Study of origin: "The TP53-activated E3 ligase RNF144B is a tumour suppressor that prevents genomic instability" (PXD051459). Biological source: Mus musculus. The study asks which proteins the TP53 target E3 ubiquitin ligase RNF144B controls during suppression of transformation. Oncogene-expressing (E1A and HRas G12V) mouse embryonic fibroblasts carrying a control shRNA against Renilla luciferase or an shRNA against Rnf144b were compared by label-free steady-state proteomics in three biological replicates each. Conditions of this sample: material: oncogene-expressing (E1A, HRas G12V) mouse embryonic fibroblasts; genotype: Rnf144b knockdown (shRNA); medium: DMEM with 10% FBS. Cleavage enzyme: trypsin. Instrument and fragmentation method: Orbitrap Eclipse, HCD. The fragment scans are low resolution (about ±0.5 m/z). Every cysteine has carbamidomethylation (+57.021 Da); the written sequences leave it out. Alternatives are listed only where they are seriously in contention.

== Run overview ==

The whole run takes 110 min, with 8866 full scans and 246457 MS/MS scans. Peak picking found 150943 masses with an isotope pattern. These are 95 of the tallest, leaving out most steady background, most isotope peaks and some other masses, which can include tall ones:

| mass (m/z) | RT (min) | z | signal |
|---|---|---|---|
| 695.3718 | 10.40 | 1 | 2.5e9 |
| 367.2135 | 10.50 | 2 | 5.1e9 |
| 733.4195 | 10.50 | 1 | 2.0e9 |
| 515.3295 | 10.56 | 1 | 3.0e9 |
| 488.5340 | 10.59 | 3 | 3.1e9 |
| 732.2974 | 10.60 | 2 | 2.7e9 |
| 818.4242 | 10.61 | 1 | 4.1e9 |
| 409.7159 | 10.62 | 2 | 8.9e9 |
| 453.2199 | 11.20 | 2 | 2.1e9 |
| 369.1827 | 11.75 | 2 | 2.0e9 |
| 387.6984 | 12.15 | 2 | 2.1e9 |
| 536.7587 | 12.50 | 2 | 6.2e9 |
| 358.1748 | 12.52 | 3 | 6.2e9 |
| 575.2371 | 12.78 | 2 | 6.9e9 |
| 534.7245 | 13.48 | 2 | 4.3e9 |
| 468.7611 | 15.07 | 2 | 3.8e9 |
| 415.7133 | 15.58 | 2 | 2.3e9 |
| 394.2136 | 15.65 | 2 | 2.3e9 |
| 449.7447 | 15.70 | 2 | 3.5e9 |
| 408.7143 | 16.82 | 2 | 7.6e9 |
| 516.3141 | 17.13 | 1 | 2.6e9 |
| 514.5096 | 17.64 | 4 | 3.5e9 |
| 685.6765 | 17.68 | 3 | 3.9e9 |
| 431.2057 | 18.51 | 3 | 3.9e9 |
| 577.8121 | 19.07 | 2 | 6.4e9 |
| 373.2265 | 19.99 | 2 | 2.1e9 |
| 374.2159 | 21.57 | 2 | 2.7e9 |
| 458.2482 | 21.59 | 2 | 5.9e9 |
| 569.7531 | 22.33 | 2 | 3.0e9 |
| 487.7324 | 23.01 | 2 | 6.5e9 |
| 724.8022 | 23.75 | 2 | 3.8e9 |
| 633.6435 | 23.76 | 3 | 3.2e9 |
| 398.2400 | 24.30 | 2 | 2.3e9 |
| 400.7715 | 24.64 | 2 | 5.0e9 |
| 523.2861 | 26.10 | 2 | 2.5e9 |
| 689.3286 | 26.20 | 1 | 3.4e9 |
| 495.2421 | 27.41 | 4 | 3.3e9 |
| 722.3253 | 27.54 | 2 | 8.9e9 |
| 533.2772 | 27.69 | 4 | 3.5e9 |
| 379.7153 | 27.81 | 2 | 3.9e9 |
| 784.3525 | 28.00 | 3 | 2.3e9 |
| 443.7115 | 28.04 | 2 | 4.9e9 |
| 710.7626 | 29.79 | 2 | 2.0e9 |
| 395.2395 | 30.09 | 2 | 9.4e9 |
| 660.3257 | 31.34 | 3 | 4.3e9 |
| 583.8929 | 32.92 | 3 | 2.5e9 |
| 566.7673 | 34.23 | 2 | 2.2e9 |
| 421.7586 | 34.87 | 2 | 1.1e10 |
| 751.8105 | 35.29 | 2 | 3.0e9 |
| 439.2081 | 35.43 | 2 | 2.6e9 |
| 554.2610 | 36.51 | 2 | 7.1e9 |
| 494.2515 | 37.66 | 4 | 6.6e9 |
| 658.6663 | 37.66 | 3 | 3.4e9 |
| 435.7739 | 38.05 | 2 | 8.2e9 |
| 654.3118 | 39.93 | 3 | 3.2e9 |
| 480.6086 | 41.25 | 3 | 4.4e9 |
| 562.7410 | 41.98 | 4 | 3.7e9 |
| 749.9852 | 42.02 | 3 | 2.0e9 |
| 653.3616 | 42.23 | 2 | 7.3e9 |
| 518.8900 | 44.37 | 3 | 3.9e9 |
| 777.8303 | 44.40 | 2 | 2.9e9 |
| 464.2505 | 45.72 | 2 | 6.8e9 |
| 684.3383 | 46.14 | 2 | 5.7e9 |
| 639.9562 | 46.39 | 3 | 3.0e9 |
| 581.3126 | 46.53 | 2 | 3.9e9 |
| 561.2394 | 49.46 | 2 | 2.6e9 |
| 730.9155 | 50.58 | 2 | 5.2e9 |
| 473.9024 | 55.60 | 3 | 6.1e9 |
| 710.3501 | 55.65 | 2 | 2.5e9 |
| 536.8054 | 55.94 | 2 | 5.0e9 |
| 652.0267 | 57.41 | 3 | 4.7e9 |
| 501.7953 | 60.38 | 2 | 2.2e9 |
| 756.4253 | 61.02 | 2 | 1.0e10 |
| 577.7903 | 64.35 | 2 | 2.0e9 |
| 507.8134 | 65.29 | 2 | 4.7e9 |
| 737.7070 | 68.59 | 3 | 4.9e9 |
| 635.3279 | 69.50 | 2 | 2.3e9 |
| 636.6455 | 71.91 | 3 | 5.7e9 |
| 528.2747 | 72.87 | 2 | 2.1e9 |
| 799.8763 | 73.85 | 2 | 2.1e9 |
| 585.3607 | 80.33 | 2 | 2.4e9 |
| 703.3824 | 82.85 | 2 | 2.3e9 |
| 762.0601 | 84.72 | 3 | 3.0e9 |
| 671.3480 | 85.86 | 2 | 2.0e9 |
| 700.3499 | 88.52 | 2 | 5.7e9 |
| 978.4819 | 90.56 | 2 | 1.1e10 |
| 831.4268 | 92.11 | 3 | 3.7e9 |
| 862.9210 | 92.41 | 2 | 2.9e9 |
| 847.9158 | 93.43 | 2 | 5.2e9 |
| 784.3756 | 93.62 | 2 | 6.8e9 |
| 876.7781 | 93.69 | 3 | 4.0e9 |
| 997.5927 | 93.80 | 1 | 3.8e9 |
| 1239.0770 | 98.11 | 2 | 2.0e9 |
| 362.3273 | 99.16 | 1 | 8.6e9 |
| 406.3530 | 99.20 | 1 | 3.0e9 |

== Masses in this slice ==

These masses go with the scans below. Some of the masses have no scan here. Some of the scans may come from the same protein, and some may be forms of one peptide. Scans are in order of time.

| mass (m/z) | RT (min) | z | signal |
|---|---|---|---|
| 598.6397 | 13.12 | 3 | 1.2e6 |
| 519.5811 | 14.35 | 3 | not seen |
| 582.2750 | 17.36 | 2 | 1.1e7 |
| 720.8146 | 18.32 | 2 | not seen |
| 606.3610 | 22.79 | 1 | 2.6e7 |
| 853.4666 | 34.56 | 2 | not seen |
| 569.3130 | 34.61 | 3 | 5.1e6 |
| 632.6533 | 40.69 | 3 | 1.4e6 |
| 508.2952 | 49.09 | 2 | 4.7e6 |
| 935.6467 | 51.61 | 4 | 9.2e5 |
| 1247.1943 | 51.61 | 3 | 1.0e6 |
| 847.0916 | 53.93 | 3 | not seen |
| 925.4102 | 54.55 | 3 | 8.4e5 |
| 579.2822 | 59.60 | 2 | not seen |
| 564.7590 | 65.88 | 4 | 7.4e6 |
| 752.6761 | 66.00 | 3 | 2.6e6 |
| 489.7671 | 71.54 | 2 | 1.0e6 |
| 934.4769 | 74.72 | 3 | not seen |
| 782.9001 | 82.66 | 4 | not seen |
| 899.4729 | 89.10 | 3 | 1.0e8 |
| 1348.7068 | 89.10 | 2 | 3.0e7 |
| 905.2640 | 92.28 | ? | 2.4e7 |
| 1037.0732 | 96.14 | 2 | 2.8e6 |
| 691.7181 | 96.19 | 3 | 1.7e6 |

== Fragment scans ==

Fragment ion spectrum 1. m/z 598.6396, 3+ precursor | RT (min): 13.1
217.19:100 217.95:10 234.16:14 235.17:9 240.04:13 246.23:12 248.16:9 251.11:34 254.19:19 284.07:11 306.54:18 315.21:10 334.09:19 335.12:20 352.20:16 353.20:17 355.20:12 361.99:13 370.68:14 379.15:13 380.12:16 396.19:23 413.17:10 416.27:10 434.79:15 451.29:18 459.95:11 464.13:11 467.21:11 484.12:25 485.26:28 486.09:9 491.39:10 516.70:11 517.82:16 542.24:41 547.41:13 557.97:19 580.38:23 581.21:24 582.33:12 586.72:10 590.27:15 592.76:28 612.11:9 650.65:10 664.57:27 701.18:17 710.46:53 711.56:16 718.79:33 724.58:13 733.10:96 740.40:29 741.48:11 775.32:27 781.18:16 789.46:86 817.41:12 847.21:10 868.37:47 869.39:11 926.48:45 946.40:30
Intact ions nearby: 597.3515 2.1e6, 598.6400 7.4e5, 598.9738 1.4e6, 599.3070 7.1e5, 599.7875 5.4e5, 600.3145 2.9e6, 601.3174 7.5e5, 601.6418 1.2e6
Annotation: y2+ +PT at 217.19; y8+ at 926.48; b2+ +RP at 254.19; b3+ +T at 355.20; b6+ +EQQ at 740.40; b6++ at 370.68; b7+ +Q at 868.37; b7++ at 434.79; b9++ +PQ at 547.41; b11++ +PH at 664.57; b12++ +H at 733.10; b13++ +I at 789.46; y4+ or b4-NH3+ at 467.21; parent-H2O+++ at 592.76; b6+ isotope at 741.48; b7+ isotope at 869.39
Peptide: RPTEQQQPQPHHIPT (confidence 99%)
From: LIM and SH3 domain protein 1 (Lasp1, Q61792)

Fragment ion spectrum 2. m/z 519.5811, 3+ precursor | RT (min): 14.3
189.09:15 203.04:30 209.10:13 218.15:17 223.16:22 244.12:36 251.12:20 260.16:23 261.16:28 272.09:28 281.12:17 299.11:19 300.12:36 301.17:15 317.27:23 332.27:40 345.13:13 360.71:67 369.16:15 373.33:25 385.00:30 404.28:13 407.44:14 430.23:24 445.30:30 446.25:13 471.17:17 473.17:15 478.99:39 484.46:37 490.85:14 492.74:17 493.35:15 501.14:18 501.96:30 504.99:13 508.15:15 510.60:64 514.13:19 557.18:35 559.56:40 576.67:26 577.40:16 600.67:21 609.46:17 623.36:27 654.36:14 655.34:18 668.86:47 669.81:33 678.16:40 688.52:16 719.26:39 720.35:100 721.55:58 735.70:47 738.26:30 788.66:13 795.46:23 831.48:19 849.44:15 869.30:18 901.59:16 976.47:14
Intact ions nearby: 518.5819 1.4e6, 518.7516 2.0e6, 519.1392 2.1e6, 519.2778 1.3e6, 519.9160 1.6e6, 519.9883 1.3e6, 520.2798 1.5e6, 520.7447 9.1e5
Annotation: y2+ +NK at 261.16; y3+ +A at 332.27; y4+ +L at 445.30; y6+ +EN at 688.52; y9+ +SSN at 976.47; y12++ +QLH at 678.16; y13++ +D at 735.70; b2+ +SD at 203.04; b8+ at 869.30; b7-H2O++ at 369.16; b9-H2O++ or y13+++ at 490.85; y10++ or b10++ at 557.18
Peptide: SDQLHSSNENLANK (confidence 99%)
From: Thyroid hormone receptor interactor 11 (Trip11, B2RY51)

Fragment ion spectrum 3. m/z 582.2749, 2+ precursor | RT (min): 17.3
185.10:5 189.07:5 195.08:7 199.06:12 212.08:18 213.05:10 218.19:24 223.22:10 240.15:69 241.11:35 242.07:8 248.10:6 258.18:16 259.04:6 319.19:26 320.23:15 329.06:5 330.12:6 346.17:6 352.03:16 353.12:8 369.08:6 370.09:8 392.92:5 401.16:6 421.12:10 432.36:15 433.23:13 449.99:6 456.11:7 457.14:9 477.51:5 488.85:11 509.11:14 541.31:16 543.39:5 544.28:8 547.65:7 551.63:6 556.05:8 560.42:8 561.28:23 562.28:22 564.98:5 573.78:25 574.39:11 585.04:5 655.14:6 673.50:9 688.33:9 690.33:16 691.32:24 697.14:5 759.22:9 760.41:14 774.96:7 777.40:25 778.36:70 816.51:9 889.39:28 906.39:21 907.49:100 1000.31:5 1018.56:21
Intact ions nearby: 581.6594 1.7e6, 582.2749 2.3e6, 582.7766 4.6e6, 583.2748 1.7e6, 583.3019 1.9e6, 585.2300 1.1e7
Annotation: y2+ +AK at 218.19; y3+ +T at 319.19; y4+ +L at 432.36; y5+ +E at 561.28; y6+ +E at 690.33; y7+ +S at 777.40; y8+ +E at 906.39; b2+ +EQ at 258.18; y5-H2O+ at 543.39; y5-NH3+ at 544.28; y7-NH3+ at 760.41; y8-NH3+ at 889.39; b2-H2O+ at 240.15; b3-H2O+ at 369.08; b3-NH3+ at 370.09; b4-H2O+ at 456.11; b4-NH3+ at 457.14; b9-NH3+ at 1000.31
Peptide: EQESEELTAK (confidence 99%)
From: Kinetochore protein Spc25 (Spc25, Q3UA16)

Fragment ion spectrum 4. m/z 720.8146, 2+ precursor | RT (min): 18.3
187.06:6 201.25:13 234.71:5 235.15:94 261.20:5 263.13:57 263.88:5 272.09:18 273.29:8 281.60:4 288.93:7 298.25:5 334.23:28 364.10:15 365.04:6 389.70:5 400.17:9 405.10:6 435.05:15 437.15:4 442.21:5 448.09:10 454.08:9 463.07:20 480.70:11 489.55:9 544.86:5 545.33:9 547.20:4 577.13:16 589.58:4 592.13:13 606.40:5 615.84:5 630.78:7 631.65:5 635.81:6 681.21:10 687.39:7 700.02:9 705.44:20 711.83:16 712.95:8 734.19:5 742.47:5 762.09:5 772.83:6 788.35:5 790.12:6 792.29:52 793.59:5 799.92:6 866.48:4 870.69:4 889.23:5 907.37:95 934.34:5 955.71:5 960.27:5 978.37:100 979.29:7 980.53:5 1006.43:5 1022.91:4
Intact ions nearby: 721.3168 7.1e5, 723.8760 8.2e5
Annotation: y4+ at 448.09; y5+ +E at 577.13; y6+ +Q at 705.44; y7+ +S at 792.29; y8+ +N[+0.9840] at 907.37; y8++ at 454.08; y9+ +A at 978.37; y9++ at 489.55; b2+ +VY at 263.13; b3+ +A at 334.23; b4+ +E at 463.07; y2-H2O+ at 272.09; y6-H2O+ at 687.39; y8-H2O+ at 889.23; y9-H2O+ at 960.27; y9-H2O++ at 480.70; y10-H2O++ at 545.33; a2+ at 235.15; a4+ at 435.05; parent-H2O++ at 711.83; y9+ isotope at 979.29
Peptide: VYAEAN[+0.9840]SQESADR (confidence 99%)
From: Phosphoacetylglucosamine mutase (Pgm3, Q9CYR6)

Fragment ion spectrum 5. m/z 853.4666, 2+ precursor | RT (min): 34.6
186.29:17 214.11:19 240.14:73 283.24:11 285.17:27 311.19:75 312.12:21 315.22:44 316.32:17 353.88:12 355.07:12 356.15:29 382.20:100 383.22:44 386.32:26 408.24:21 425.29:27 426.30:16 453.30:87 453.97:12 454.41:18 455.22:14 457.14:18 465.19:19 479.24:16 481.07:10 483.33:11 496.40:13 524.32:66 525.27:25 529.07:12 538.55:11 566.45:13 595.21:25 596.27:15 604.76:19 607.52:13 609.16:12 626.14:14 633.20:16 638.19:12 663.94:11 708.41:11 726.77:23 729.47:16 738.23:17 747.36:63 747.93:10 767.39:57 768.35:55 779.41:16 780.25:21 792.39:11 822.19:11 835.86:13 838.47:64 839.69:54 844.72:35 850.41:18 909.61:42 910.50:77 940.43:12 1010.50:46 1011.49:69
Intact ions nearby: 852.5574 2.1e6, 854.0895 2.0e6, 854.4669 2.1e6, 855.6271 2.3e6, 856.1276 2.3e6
Annotation: y3+ +PAK at 315.22; y4+ +A at 386.32; y5+ +A at 457.14; y9+ at 767.39; y10+ +A at 838.47; y11+ +A at 909.61; y12+ +T at 1010.50; b3+ +AAA at 214.11; b4+ +P at 311.19; b5+ +A at 382.20; b6+ +A at 453.30; b7+ +A at 524.32; b8+ +A at 595.21; b10-H2O+ at 779.41; b11-H2O+ at 850.41; a4+ at 283.24; a6+ at 425.29; a7+ at 496.40; parent-H2O++ at 844.72; b7+ isotope at 525.27
Peptide: AAAPAAAATTAAPAAAAAPAK (confidence 99%)
From: Large ribosomal subunit protein uL10 (Rplp0, P14869)

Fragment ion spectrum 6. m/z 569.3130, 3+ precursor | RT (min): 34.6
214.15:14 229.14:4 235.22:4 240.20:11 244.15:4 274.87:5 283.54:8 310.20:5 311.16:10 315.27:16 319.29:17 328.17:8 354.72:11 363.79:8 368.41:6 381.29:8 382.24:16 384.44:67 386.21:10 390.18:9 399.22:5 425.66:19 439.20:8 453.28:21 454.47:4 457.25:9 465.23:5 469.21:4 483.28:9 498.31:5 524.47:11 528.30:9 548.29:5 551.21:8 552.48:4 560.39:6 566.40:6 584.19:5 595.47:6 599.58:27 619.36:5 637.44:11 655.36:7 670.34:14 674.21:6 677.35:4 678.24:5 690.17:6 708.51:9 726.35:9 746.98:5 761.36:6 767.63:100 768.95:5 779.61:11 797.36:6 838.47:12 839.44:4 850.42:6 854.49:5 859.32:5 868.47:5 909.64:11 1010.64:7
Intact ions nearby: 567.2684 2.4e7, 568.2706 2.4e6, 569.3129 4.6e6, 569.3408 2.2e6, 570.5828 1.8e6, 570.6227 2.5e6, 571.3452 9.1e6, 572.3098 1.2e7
Same neutral mass as scan 5, at another charge and at about the same time. The peaks in common include that scan's b8+, y3+, y4+, y5+, y9+, y10+, y11+ and y12+.
Annotation: y3+ +PAK at 315.27; y4+ +A at 386.21; y5+ +A at 457.25; y5++ at 229.14; y6+ +A at 528.30; y8+ +AA at 670.34; y9+ +P at 767.63; y9++ at 384.44; y10+ +A at 838.47; y11+ +A at 909.64; y12+ +T at 1010.64; y18++ at 746.98; b3+ +AAA at 214.15; b4+ +P at 311.16; b5+ +A at 382.24; b6+ +A at 453.28; b8+ +AA at 595.47; b10+ +TT at 797.36; b10++ at 399.22; b11+ +A at 868.47; b10-H2O++ at 390.18; b11-H2O+ at 850.42; b6+ isotope at 454.47; y10+ isotope at 839.44
Peptide: AAAPAAAATTAAPAAAAAPAK (confidence 99%)
From: Large ribosomal subunit protein uL10 (Rplp0, P14869)

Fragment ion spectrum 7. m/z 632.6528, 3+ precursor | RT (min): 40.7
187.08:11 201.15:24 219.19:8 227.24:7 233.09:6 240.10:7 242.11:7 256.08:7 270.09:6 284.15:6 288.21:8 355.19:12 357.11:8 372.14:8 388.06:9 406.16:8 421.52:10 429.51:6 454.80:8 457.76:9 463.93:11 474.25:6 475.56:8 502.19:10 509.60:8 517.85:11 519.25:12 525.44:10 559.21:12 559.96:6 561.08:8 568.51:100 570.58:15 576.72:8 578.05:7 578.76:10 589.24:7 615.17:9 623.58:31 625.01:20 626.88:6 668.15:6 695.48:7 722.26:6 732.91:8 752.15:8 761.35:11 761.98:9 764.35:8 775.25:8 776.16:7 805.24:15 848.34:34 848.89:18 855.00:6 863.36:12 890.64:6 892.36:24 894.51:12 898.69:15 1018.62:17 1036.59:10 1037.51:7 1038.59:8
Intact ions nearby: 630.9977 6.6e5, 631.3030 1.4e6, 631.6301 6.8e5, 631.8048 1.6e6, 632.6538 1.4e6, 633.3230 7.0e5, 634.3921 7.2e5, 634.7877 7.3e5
Annotation: y5+ at 559.21; y8+ +PTH at 894.51; y10+ +GS at 1038.59; y11++ +P at 568.51; y12++ +L at 625.01; y14++ +ES at 732.91; y16++ +SG at 805.24; y17++ +S at 848.34; b2+ +SL at 201.15; b3+ +S at 288.21; b6+ +SGE at 561.08; b3-H2O+ at 270.09; b4-H2O+ at 357.11; b11++ or y15-H2O+++ at 502.19; b8+ or y15++ at 761.35
Peptide: SLSSGESLPGSPTHSLSPR (confidence 99%)
From: Microtubule-associated serine/threonine-protein kinase 4 (Mast4, Q811L6)

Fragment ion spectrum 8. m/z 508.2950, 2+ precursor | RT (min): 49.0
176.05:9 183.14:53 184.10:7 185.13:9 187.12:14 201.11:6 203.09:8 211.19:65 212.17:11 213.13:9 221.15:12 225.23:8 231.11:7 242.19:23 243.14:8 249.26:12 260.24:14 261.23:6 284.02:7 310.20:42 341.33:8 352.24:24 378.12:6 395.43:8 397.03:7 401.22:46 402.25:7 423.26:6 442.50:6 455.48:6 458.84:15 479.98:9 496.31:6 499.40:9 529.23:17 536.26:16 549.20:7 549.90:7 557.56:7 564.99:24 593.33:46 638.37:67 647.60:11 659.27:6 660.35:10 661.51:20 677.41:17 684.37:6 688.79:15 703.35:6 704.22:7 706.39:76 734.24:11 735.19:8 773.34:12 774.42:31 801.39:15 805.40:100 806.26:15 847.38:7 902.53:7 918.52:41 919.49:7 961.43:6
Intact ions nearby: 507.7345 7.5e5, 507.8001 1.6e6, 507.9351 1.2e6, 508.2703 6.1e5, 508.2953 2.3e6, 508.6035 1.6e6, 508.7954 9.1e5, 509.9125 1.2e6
Annotation: y4+ at 536.26; y5+ +G at 593.33; y6+ +L at 706.39; y7+ +V at 805.40; y8+ +L at 918.52; b2+ +PL at 211.19; b4+ +VL at 423.26; a2+ at 183.14; y2+ or b3+ at 310.20; parent-H2O++ at 499.40; y7+ isotope at 806.26; y8+ isotope at 919.49
Peptide: PLVLGPEYK (confidence 99%)
From: N-acetylgalactosaminyltransferase 7 (Galnt7, Q80VA0)

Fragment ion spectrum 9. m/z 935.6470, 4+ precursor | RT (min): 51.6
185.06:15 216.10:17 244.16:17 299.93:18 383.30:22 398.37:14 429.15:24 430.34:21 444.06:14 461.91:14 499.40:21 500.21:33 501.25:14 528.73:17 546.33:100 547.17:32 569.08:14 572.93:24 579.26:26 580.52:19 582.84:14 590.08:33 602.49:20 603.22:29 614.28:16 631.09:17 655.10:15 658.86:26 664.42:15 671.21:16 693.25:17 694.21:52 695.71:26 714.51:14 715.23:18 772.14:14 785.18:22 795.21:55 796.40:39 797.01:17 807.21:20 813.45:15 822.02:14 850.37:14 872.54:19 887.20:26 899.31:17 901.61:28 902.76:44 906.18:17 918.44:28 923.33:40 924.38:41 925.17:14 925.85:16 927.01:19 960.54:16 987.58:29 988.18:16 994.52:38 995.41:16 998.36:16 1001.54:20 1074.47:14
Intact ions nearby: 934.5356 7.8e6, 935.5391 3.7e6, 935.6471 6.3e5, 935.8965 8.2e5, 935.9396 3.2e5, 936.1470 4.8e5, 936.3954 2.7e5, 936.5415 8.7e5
Annotation: y5+ at 579.26; y6+ +D at 694.21; y7+ +T at 795.21; y8+ +Q at 923.33; y9+ +A at 994.52; y10++ +P at 546.33; y11++ +S at 590.08; b6+ at 631.09; b10+ at 1074.47; b18++ at 1001.54; b4-H2O+ at 429.15; y9+ isotope at 995.41
Peptide: ESDDALTVNEETSEESHQMEGSGVSPAQTDSTSER (confidence 90%)
From: Serine/threonine-protein phosphatase 4 regulatory subunit 2 (Ppp4r2, Q0VGB7)

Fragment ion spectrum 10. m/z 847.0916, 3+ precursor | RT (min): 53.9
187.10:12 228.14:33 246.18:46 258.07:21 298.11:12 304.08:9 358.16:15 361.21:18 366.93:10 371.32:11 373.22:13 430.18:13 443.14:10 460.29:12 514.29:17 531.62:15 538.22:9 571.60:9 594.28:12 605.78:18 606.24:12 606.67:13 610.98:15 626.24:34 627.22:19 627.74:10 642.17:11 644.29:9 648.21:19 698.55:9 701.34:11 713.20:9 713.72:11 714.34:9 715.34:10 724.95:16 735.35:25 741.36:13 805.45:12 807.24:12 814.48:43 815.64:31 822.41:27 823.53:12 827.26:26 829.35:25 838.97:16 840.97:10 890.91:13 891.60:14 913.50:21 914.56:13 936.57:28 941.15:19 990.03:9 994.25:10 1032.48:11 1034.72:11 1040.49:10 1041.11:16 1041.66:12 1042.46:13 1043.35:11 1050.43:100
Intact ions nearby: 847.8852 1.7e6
Annotation: y3+ +PEK at 373.22; y4+ +G at 430.18; y6+ +PV at 626.24; y7+ +S at 713.20; y8+ +T at 814.48; y9+ +V at 913.50; y10+ +E at 1042.46; y12++ +PA at 605.78; y16++ at 827.26; y17++ +K at 890.91; y19++ +VV at 990.03; y20++ +T at 1040.49; b2+ +GE at 187.10; b3+ +A at 258.07; b5+ +MA at 460.29; b8-H2O+ at 741.36; y14++ or b14++ at 713.72; y9+ isotope at 914.56
Peptide: GEAMATVVKPEESPAEVTSPVGPEK (confidence 99%)
From: SR-related and CTD-associated factor 4 (Scaf4, Q7TSH6)

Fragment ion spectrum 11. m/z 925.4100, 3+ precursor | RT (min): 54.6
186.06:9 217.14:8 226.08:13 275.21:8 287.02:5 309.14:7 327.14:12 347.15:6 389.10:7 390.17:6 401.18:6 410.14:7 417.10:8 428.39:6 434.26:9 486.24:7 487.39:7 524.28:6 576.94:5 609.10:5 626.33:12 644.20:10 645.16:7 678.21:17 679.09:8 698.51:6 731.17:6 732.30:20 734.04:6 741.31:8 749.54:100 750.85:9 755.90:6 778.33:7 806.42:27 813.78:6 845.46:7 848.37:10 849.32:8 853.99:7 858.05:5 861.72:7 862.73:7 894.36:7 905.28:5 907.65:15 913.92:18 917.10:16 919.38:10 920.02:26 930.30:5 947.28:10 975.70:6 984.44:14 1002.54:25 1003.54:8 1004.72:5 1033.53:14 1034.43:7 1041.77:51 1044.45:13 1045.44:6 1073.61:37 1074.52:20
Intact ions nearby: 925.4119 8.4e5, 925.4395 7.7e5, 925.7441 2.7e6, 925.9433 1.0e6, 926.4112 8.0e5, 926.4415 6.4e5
Annotation: y3+ +AGK at 275.21; y8+ at 732.30; y9+ +L at 845.46; y11+ +ST at 1033.53; y19++ at 984.44; y20++ +D at 1041.77; b2+ +QG at 186.06; b3+ +T at 287.02; b4+ +F at 434.26; b12++ at 749.54; b4-NH3+ at 417.10; parent-H2O+++ at 919.38; y11+ isotope at 1034.43
Peptide: QGTFCVDCETYHTAASTLGSQGQAGK (confidence 90%)
From: Mediator of RNA polymerase II transcription subunit 20 (Med20, Q9R0X0)

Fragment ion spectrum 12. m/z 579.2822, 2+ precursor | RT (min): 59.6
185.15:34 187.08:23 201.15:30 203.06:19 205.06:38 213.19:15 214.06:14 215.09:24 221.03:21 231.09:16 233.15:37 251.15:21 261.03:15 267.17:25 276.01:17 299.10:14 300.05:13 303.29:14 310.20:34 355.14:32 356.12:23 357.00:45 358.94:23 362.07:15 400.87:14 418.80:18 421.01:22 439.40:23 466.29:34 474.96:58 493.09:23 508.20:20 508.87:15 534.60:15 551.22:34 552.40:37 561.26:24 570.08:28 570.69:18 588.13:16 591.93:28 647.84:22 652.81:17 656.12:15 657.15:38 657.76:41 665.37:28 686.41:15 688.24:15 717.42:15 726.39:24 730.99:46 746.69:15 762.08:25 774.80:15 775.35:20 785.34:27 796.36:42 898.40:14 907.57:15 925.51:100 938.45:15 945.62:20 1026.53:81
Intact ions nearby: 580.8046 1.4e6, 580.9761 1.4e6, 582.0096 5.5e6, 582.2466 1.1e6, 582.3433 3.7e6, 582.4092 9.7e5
Annotation: y2+ +YK at 310.20; y4+ +LE at 552.40; y5+ +I at 665.37; y6+ +M at 796.36; y7+ +E at 925.51; y8+ +T at 1026.53; b2+ +MT at 233.15; b3+ +E at 362.07; b2-H2O+ at 215.09; a2+ at 205.06
Peptide: MTEMILEYK (confidence 99%)
From: Kinetochore protein Spc25 (Spc25, Q3UA16)

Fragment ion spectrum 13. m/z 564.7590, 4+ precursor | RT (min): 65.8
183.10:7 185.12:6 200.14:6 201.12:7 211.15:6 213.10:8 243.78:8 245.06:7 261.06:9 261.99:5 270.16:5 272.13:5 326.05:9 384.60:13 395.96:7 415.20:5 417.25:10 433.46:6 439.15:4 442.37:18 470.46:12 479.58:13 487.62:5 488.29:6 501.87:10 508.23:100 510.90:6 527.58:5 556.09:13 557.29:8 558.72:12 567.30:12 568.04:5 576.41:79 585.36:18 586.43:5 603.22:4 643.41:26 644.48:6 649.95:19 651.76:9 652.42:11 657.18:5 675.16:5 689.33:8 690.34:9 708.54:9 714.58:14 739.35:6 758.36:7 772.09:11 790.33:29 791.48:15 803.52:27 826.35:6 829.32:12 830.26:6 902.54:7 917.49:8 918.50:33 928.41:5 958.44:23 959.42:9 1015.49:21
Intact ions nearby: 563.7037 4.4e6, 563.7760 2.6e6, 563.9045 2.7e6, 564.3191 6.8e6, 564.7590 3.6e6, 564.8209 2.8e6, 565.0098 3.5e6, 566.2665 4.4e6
Annotation: y3++ +NHM at 201.12; y5+ +HN at 652.42; y6+ +S at 739.35; y7+ +S at 826.35; y10++ +PDL at 576.41; y10+++ at 384.60; y11++ +F at 649.95; y13++ +DE at 772.09; b2+ +LR at 270.16; b3+ +F at 417.25; b5+ +PA at 585.36; b7+ +ED at 829.32; b7++ at 415.20; b8+ +E at 958.44; b16++ at 928.41; b5-H2O+ or y10-H2O++ at 567.30; y12++ or b6+ at 714.58; b5+ isotope at 586.43; b7+ isotope at 830.26; b8+ isotope at 959.42
Peptide: LRFPAEDEFPDLSSHNNHM (confidence 99%)
From: Creatine kinase B-type (Ckb, Q04447)

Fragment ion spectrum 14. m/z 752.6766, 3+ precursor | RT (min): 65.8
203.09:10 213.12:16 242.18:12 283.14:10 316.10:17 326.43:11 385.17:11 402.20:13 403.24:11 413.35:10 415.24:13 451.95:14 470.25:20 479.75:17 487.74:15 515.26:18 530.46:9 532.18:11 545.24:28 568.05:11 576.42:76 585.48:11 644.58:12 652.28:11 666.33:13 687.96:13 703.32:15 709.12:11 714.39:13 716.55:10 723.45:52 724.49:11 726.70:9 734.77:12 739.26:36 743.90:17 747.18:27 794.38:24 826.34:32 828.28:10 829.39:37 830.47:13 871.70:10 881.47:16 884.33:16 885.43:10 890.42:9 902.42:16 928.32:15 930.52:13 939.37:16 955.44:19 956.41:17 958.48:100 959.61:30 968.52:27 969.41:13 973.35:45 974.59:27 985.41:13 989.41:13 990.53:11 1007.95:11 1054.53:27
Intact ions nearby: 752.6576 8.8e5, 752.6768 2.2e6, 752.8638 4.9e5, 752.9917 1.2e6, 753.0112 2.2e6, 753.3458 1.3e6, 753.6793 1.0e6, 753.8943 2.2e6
The same neutral mass as scan 13, in a different charge state and at about the same time. Shared peaks include scan 13's b7+, b7++, b8+, y5+, y6+, y7+ and y10++.
Annotation: y4+ at 515.26; y5+ +H at 652.28; y6+ +S at 739.26; y7+ +S at 826.34; y8+ +L at 939.37; y10++ +PD at 576.42; b7+ at 829.39; b7++ at 415.24; b8+ +E at 958.48; b8++ at 479.75; a2+ at 242.18; a8+ at 930.52; b6+ or y12++ at 714.39; b15++ or y15++ at 871.70; b7+ isotope at 830.47; b8+ isotope at 959.61
Peptide: LRFPAEDEFPDLSSHNNHM (confidence 99%)
From: Creatine kinase B-type (Ckb, Q04447)

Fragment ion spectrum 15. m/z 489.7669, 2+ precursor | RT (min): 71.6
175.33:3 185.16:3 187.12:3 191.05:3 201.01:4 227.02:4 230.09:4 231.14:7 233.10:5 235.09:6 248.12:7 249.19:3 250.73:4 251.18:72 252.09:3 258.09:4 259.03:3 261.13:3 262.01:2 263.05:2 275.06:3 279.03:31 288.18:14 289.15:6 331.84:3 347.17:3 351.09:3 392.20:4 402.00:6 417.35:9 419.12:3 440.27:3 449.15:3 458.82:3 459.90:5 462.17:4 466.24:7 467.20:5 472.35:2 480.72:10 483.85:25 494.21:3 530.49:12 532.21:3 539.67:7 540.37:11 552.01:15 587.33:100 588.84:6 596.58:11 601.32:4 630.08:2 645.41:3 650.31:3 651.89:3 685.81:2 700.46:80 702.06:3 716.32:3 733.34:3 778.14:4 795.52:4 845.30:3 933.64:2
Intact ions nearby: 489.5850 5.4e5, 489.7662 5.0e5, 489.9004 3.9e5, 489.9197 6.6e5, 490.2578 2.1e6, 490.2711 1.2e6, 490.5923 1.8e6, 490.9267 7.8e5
Annotation: y2+ +IR at 288.18; y3+ +E at 417.35; y4+ +L at 530.49; y5+ +G at 587.33; y6+ +L at 700.46; b2+ +DY at 279.03; b3+ +L at 392.20; b4+ +G at 449.15; b2-H2O+ at 261.13; a2+ at 251.18; parent-H2O++ at 480.72
Peptide: DYLGLEIR (confidence 99%)
From: Kinetochore protein Spc25 (Spc25, Q3UA16)

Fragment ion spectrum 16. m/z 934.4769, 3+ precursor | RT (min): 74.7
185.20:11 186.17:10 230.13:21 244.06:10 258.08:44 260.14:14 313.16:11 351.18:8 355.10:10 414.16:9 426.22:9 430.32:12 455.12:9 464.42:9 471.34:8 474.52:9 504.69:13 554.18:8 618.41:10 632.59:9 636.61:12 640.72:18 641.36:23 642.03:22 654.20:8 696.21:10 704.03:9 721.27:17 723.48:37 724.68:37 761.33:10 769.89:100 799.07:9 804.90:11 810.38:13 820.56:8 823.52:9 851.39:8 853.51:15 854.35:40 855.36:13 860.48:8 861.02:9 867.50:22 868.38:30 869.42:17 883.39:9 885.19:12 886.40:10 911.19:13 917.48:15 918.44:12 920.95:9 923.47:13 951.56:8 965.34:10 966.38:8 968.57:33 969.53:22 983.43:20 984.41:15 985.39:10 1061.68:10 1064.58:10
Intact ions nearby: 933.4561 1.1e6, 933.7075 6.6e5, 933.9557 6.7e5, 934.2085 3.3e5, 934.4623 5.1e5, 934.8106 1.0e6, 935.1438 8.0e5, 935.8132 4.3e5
Annotation: y2+ +IK at 260.14; y4+ +GL at 430.32; y7+ +PPV at 723.48; y9+ +GS at 867.50; y10+ +T at 968.57; y15++ at 769.89; y16++ +A at 804.90; b11+ at 983.43; b16++ at 761.33; b19++ +PSQ at 917.48; y10-NH3+ at 951.56; b18++ or y17++ at 853.51; y10+ isotope at 969.53; b11+ isotope at 984.41
Peptide: AGVGGTEGPEQLPAPCPSQTGSPPVGLIK (confidence 90%)
From: Ataxin-2-like protein (Atxn2l, Q7TQH0)

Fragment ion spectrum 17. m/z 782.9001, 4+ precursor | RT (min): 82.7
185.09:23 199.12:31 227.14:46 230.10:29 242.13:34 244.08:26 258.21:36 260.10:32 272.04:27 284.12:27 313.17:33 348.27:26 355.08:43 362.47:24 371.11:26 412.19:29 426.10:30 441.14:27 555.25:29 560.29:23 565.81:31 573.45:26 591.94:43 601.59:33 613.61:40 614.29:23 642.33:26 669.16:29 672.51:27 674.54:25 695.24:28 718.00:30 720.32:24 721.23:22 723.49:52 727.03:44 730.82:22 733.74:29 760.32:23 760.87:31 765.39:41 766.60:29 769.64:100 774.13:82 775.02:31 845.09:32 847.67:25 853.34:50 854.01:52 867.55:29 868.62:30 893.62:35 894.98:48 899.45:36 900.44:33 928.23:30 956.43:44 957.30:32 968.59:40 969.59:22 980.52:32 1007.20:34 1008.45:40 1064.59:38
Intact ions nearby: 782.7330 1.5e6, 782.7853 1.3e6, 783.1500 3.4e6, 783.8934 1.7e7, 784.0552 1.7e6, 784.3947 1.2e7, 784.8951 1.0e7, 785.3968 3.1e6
Compared with scan 16, the neutral mass is about 327.16 Da heavier. Shared peaks include that scan's y2+, y7+, y9+, y10+ and y15++.
Annotation: y2+ +IK at 260.10; y7+ at 723.49; y7++ at 362.47; y9+ +GS at 867.55; y10+ +T at 968.59; y15++ at 769.64; y17++ +PA at 853.34; b6+ at 555.25; b8+ +GG at 669.16; b10+ +TE at 899.45; b11+ +G at 956.43; b16++ at 760.87; b18++ +AP at 845.09; y2-H2O+ at 242.13; b11+ isotope at 957.30; y10+ isotope at 969.59
Peptide: VPMAGVGGTEGPEQLPAPCPSQTGSPPVGLIK (confidence 90%)
From: Ataxin-2-like protein (Atxn2l, Q7TQH0)

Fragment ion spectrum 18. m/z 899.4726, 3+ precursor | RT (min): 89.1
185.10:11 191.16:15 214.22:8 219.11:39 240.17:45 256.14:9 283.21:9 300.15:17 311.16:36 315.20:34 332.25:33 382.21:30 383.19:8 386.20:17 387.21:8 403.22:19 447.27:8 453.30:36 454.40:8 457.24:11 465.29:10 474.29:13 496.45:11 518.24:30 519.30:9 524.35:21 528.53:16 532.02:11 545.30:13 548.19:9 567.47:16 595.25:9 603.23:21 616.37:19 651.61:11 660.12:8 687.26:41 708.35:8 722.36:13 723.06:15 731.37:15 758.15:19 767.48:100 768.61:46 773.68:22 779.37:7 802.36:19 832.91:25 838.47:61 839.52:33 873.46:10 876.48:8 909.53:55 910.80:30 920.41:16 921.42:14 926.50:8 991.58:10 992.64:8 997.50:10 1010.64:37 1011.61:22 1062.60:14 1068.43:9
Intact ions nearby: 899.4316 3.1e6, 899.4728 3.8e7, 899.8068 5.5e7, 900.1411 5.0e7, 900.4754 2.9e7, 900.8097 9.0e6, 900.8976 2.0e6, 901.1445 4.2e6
Against scan 5, this peptide measures about 990.48 Da heavier. The peaks in common include scan 5's y3+, y4+, y5+, y9+, y10+, y11+ and y12+.
Annotation: y3+ +PAK at 315.20; y4+ +A at 386.20; y5+ +A at 457.24; y7++ +AA at 300.15; y9+ +PA at 767.48; y10+ +A at 838.47; y11+ +A at 909.53; y12+ +T at 1010.64; b2+ +AF at 219.11; b3+ +L at 332.25; b4+ +A at 403.22; b5+ +D at 518.24; b9+ at 920.41; b10+ +A at 991.58; b11+ +A at 1062.60; b15++ at 687.26; b16++ +A at 722.36; b17++ +A at 758.15; a2+ at 191.16; b5+ isotope at 519.30; y9+ isotope at 768.61; y10+ isotope at 839.52; y12+ isotope at 1011.61
Peptide: AFLADPSAFAAAAPAAAATTAAPAAAAAPAK (confidence 99%)
From: Large ribosomal subunit protein uL10 (Rplp0, P14869)

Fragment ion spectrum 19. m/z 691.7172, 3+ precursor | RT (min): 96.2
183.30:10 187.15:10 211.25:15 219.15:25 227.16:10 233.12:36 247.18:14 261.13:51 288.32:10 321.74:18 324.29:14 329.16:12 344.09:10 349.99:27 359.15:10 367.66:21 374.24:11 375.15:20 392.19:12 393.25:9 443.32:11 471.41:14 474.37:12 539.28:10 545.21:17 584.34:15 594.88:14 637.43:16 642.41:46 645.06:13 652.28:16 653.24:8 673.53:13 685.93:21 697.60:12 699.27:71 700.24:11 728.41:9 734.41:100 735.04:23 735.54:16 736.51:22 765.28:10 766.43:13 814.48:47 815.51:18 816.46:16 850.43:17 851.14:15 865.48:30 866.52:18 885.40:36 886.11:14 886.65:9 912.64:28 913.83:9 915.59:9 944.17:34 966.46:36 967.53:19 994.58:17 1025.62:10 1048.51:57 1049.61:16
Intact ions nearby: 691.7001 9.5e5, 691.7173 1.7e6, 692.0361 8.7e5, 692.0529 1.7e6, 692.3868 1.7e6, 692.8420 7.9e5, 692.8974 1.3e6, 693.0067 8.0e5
Annotation: y2+ +LR at 288.32; y3+ +A at 359.15; y5+ +GE at 545.21; y6+ +P at 642.41; y7+ +G at 699.27; y8+ +D at 814.48; y9+ +A at 885.40; y10+ +Y at 1048.51; y16++ at 850.43; b2+ +FL at 261.13; b3+ +L at 374.24; b5+ +PI at 584.34; b6+ +L at 697.60; b8+ +SQ at 912.64; b9+ +I at 1025.62; b10++ +Y at 594.88; b14++ at 765.28; b7-H2O+ at 766.43; a2+ at 233.12; y9++ or a4+ at 443.32; parent-H2O+++ at 685.93; y7+ isotope at 700.24; y8+ isotope at 815.51; b8+ isotope at 913.83; y10+ isotope at 1049.61
Peptide: FLLPILSQIYADGPGEALR (confidence 99%)
From: ATP-dependent RNA helicase DDX3X (Ddx3x, Q62167)

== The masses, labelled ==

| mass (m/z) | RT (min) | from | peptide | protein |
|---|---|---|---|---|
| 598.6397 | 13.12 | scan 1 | RPTEQQQPQPHHIPT | Lasp1 |
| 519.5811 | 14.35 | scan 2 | SDQLHSSNENLANK | Trip11 |
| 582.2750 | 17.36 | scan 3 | EQESEELTAK | Spc25 |
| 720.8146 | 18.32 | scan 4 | VYAEAN[+0.9840]SQESADR | Pgm3 |
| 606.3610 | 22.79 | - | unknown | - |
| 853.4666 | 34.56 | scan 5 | AAAPAAAATTAAPAAAAAPAK | Rplp0 |
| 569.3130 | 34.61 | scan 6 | AAAPAAAATTAAPAAAAAPAK | Rplp0 |
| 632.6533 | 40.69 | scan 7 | SLSSGESLPGSPTHSLSPR | Mast4 |
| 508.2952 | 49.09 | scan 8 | PLVLGPEYK | Galnt7 |
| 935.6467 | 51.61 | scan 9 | ESDDALTVNEETSEESHQMEGSGVSPAQTDSTSER | Ppp4r2 |
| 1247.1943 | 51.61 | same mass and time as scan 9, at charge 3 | ESDDALTVNEETSEESHQMEGSGVSPAQTDSTSER | Ppp4r2 |
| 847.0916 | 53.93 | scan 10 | GEAMATVVKPEESPAEVTSPVGPEK | Scaf4 |
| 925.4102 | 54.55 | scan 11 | QGTFCVDCETYHTAASTLGSQGQAGK | Med20 |
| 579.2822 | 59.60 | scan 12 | MTEMILEYK | Spc25 |
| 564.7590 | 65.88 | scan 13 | LRFPAEDEFPDLSSHNNHM | Ckb |
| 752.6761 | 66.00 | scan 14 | LRFPAEDEFPDLSSHNNHM | Ckb |
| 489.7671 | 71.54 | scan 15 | DYLGLEIR | Spc25 |
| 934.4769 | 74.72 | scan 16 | AGVGGTEGPEQLPAPCPSQTGSPPVGLIK | Atxn2l |
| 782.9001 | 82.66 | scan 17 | VPMAGVGGTEGPEQLPAPCPSQTGSPPVGLIK | Atxn2l |
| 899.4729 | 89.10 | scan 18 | AFLADPSAFAAAAPAAAATTAAPAAAAAPAK | Rplp0 |
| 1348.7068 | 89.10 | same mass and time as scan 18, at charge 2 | AFLADPSAFAAAAPAAAATTAAPAAAAAPAK | Rplp0 |
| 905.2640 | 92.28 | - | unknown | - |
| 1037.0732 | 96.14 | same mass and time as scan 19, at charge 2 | FLLPILSQIYADGPGEALR | Ddx3x |
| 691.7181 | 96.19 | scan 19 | FLLPILSQIYADGPGEALR | Ddx3x |

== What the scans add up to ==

- Scans 3, 12 and 15: 3 peptides of Kinetochore protein Spc25 (Spc25, Q3UA16). These scans cover residues 59-67, 95-104 and 142-149 of its 226 residues.
- Scans 5, 6 and 18: 2 peptides of Large ribosomal subunit protein uL10 (Rplp0, P14869). These scans cover residues 267-297 of its 317 residues.
- Scans 16 and 17: 2 peptides of Ataxin-2-like protein (Atxn2l, Q7TQH0). These scans cover residues 613-644 of its 1049 residues.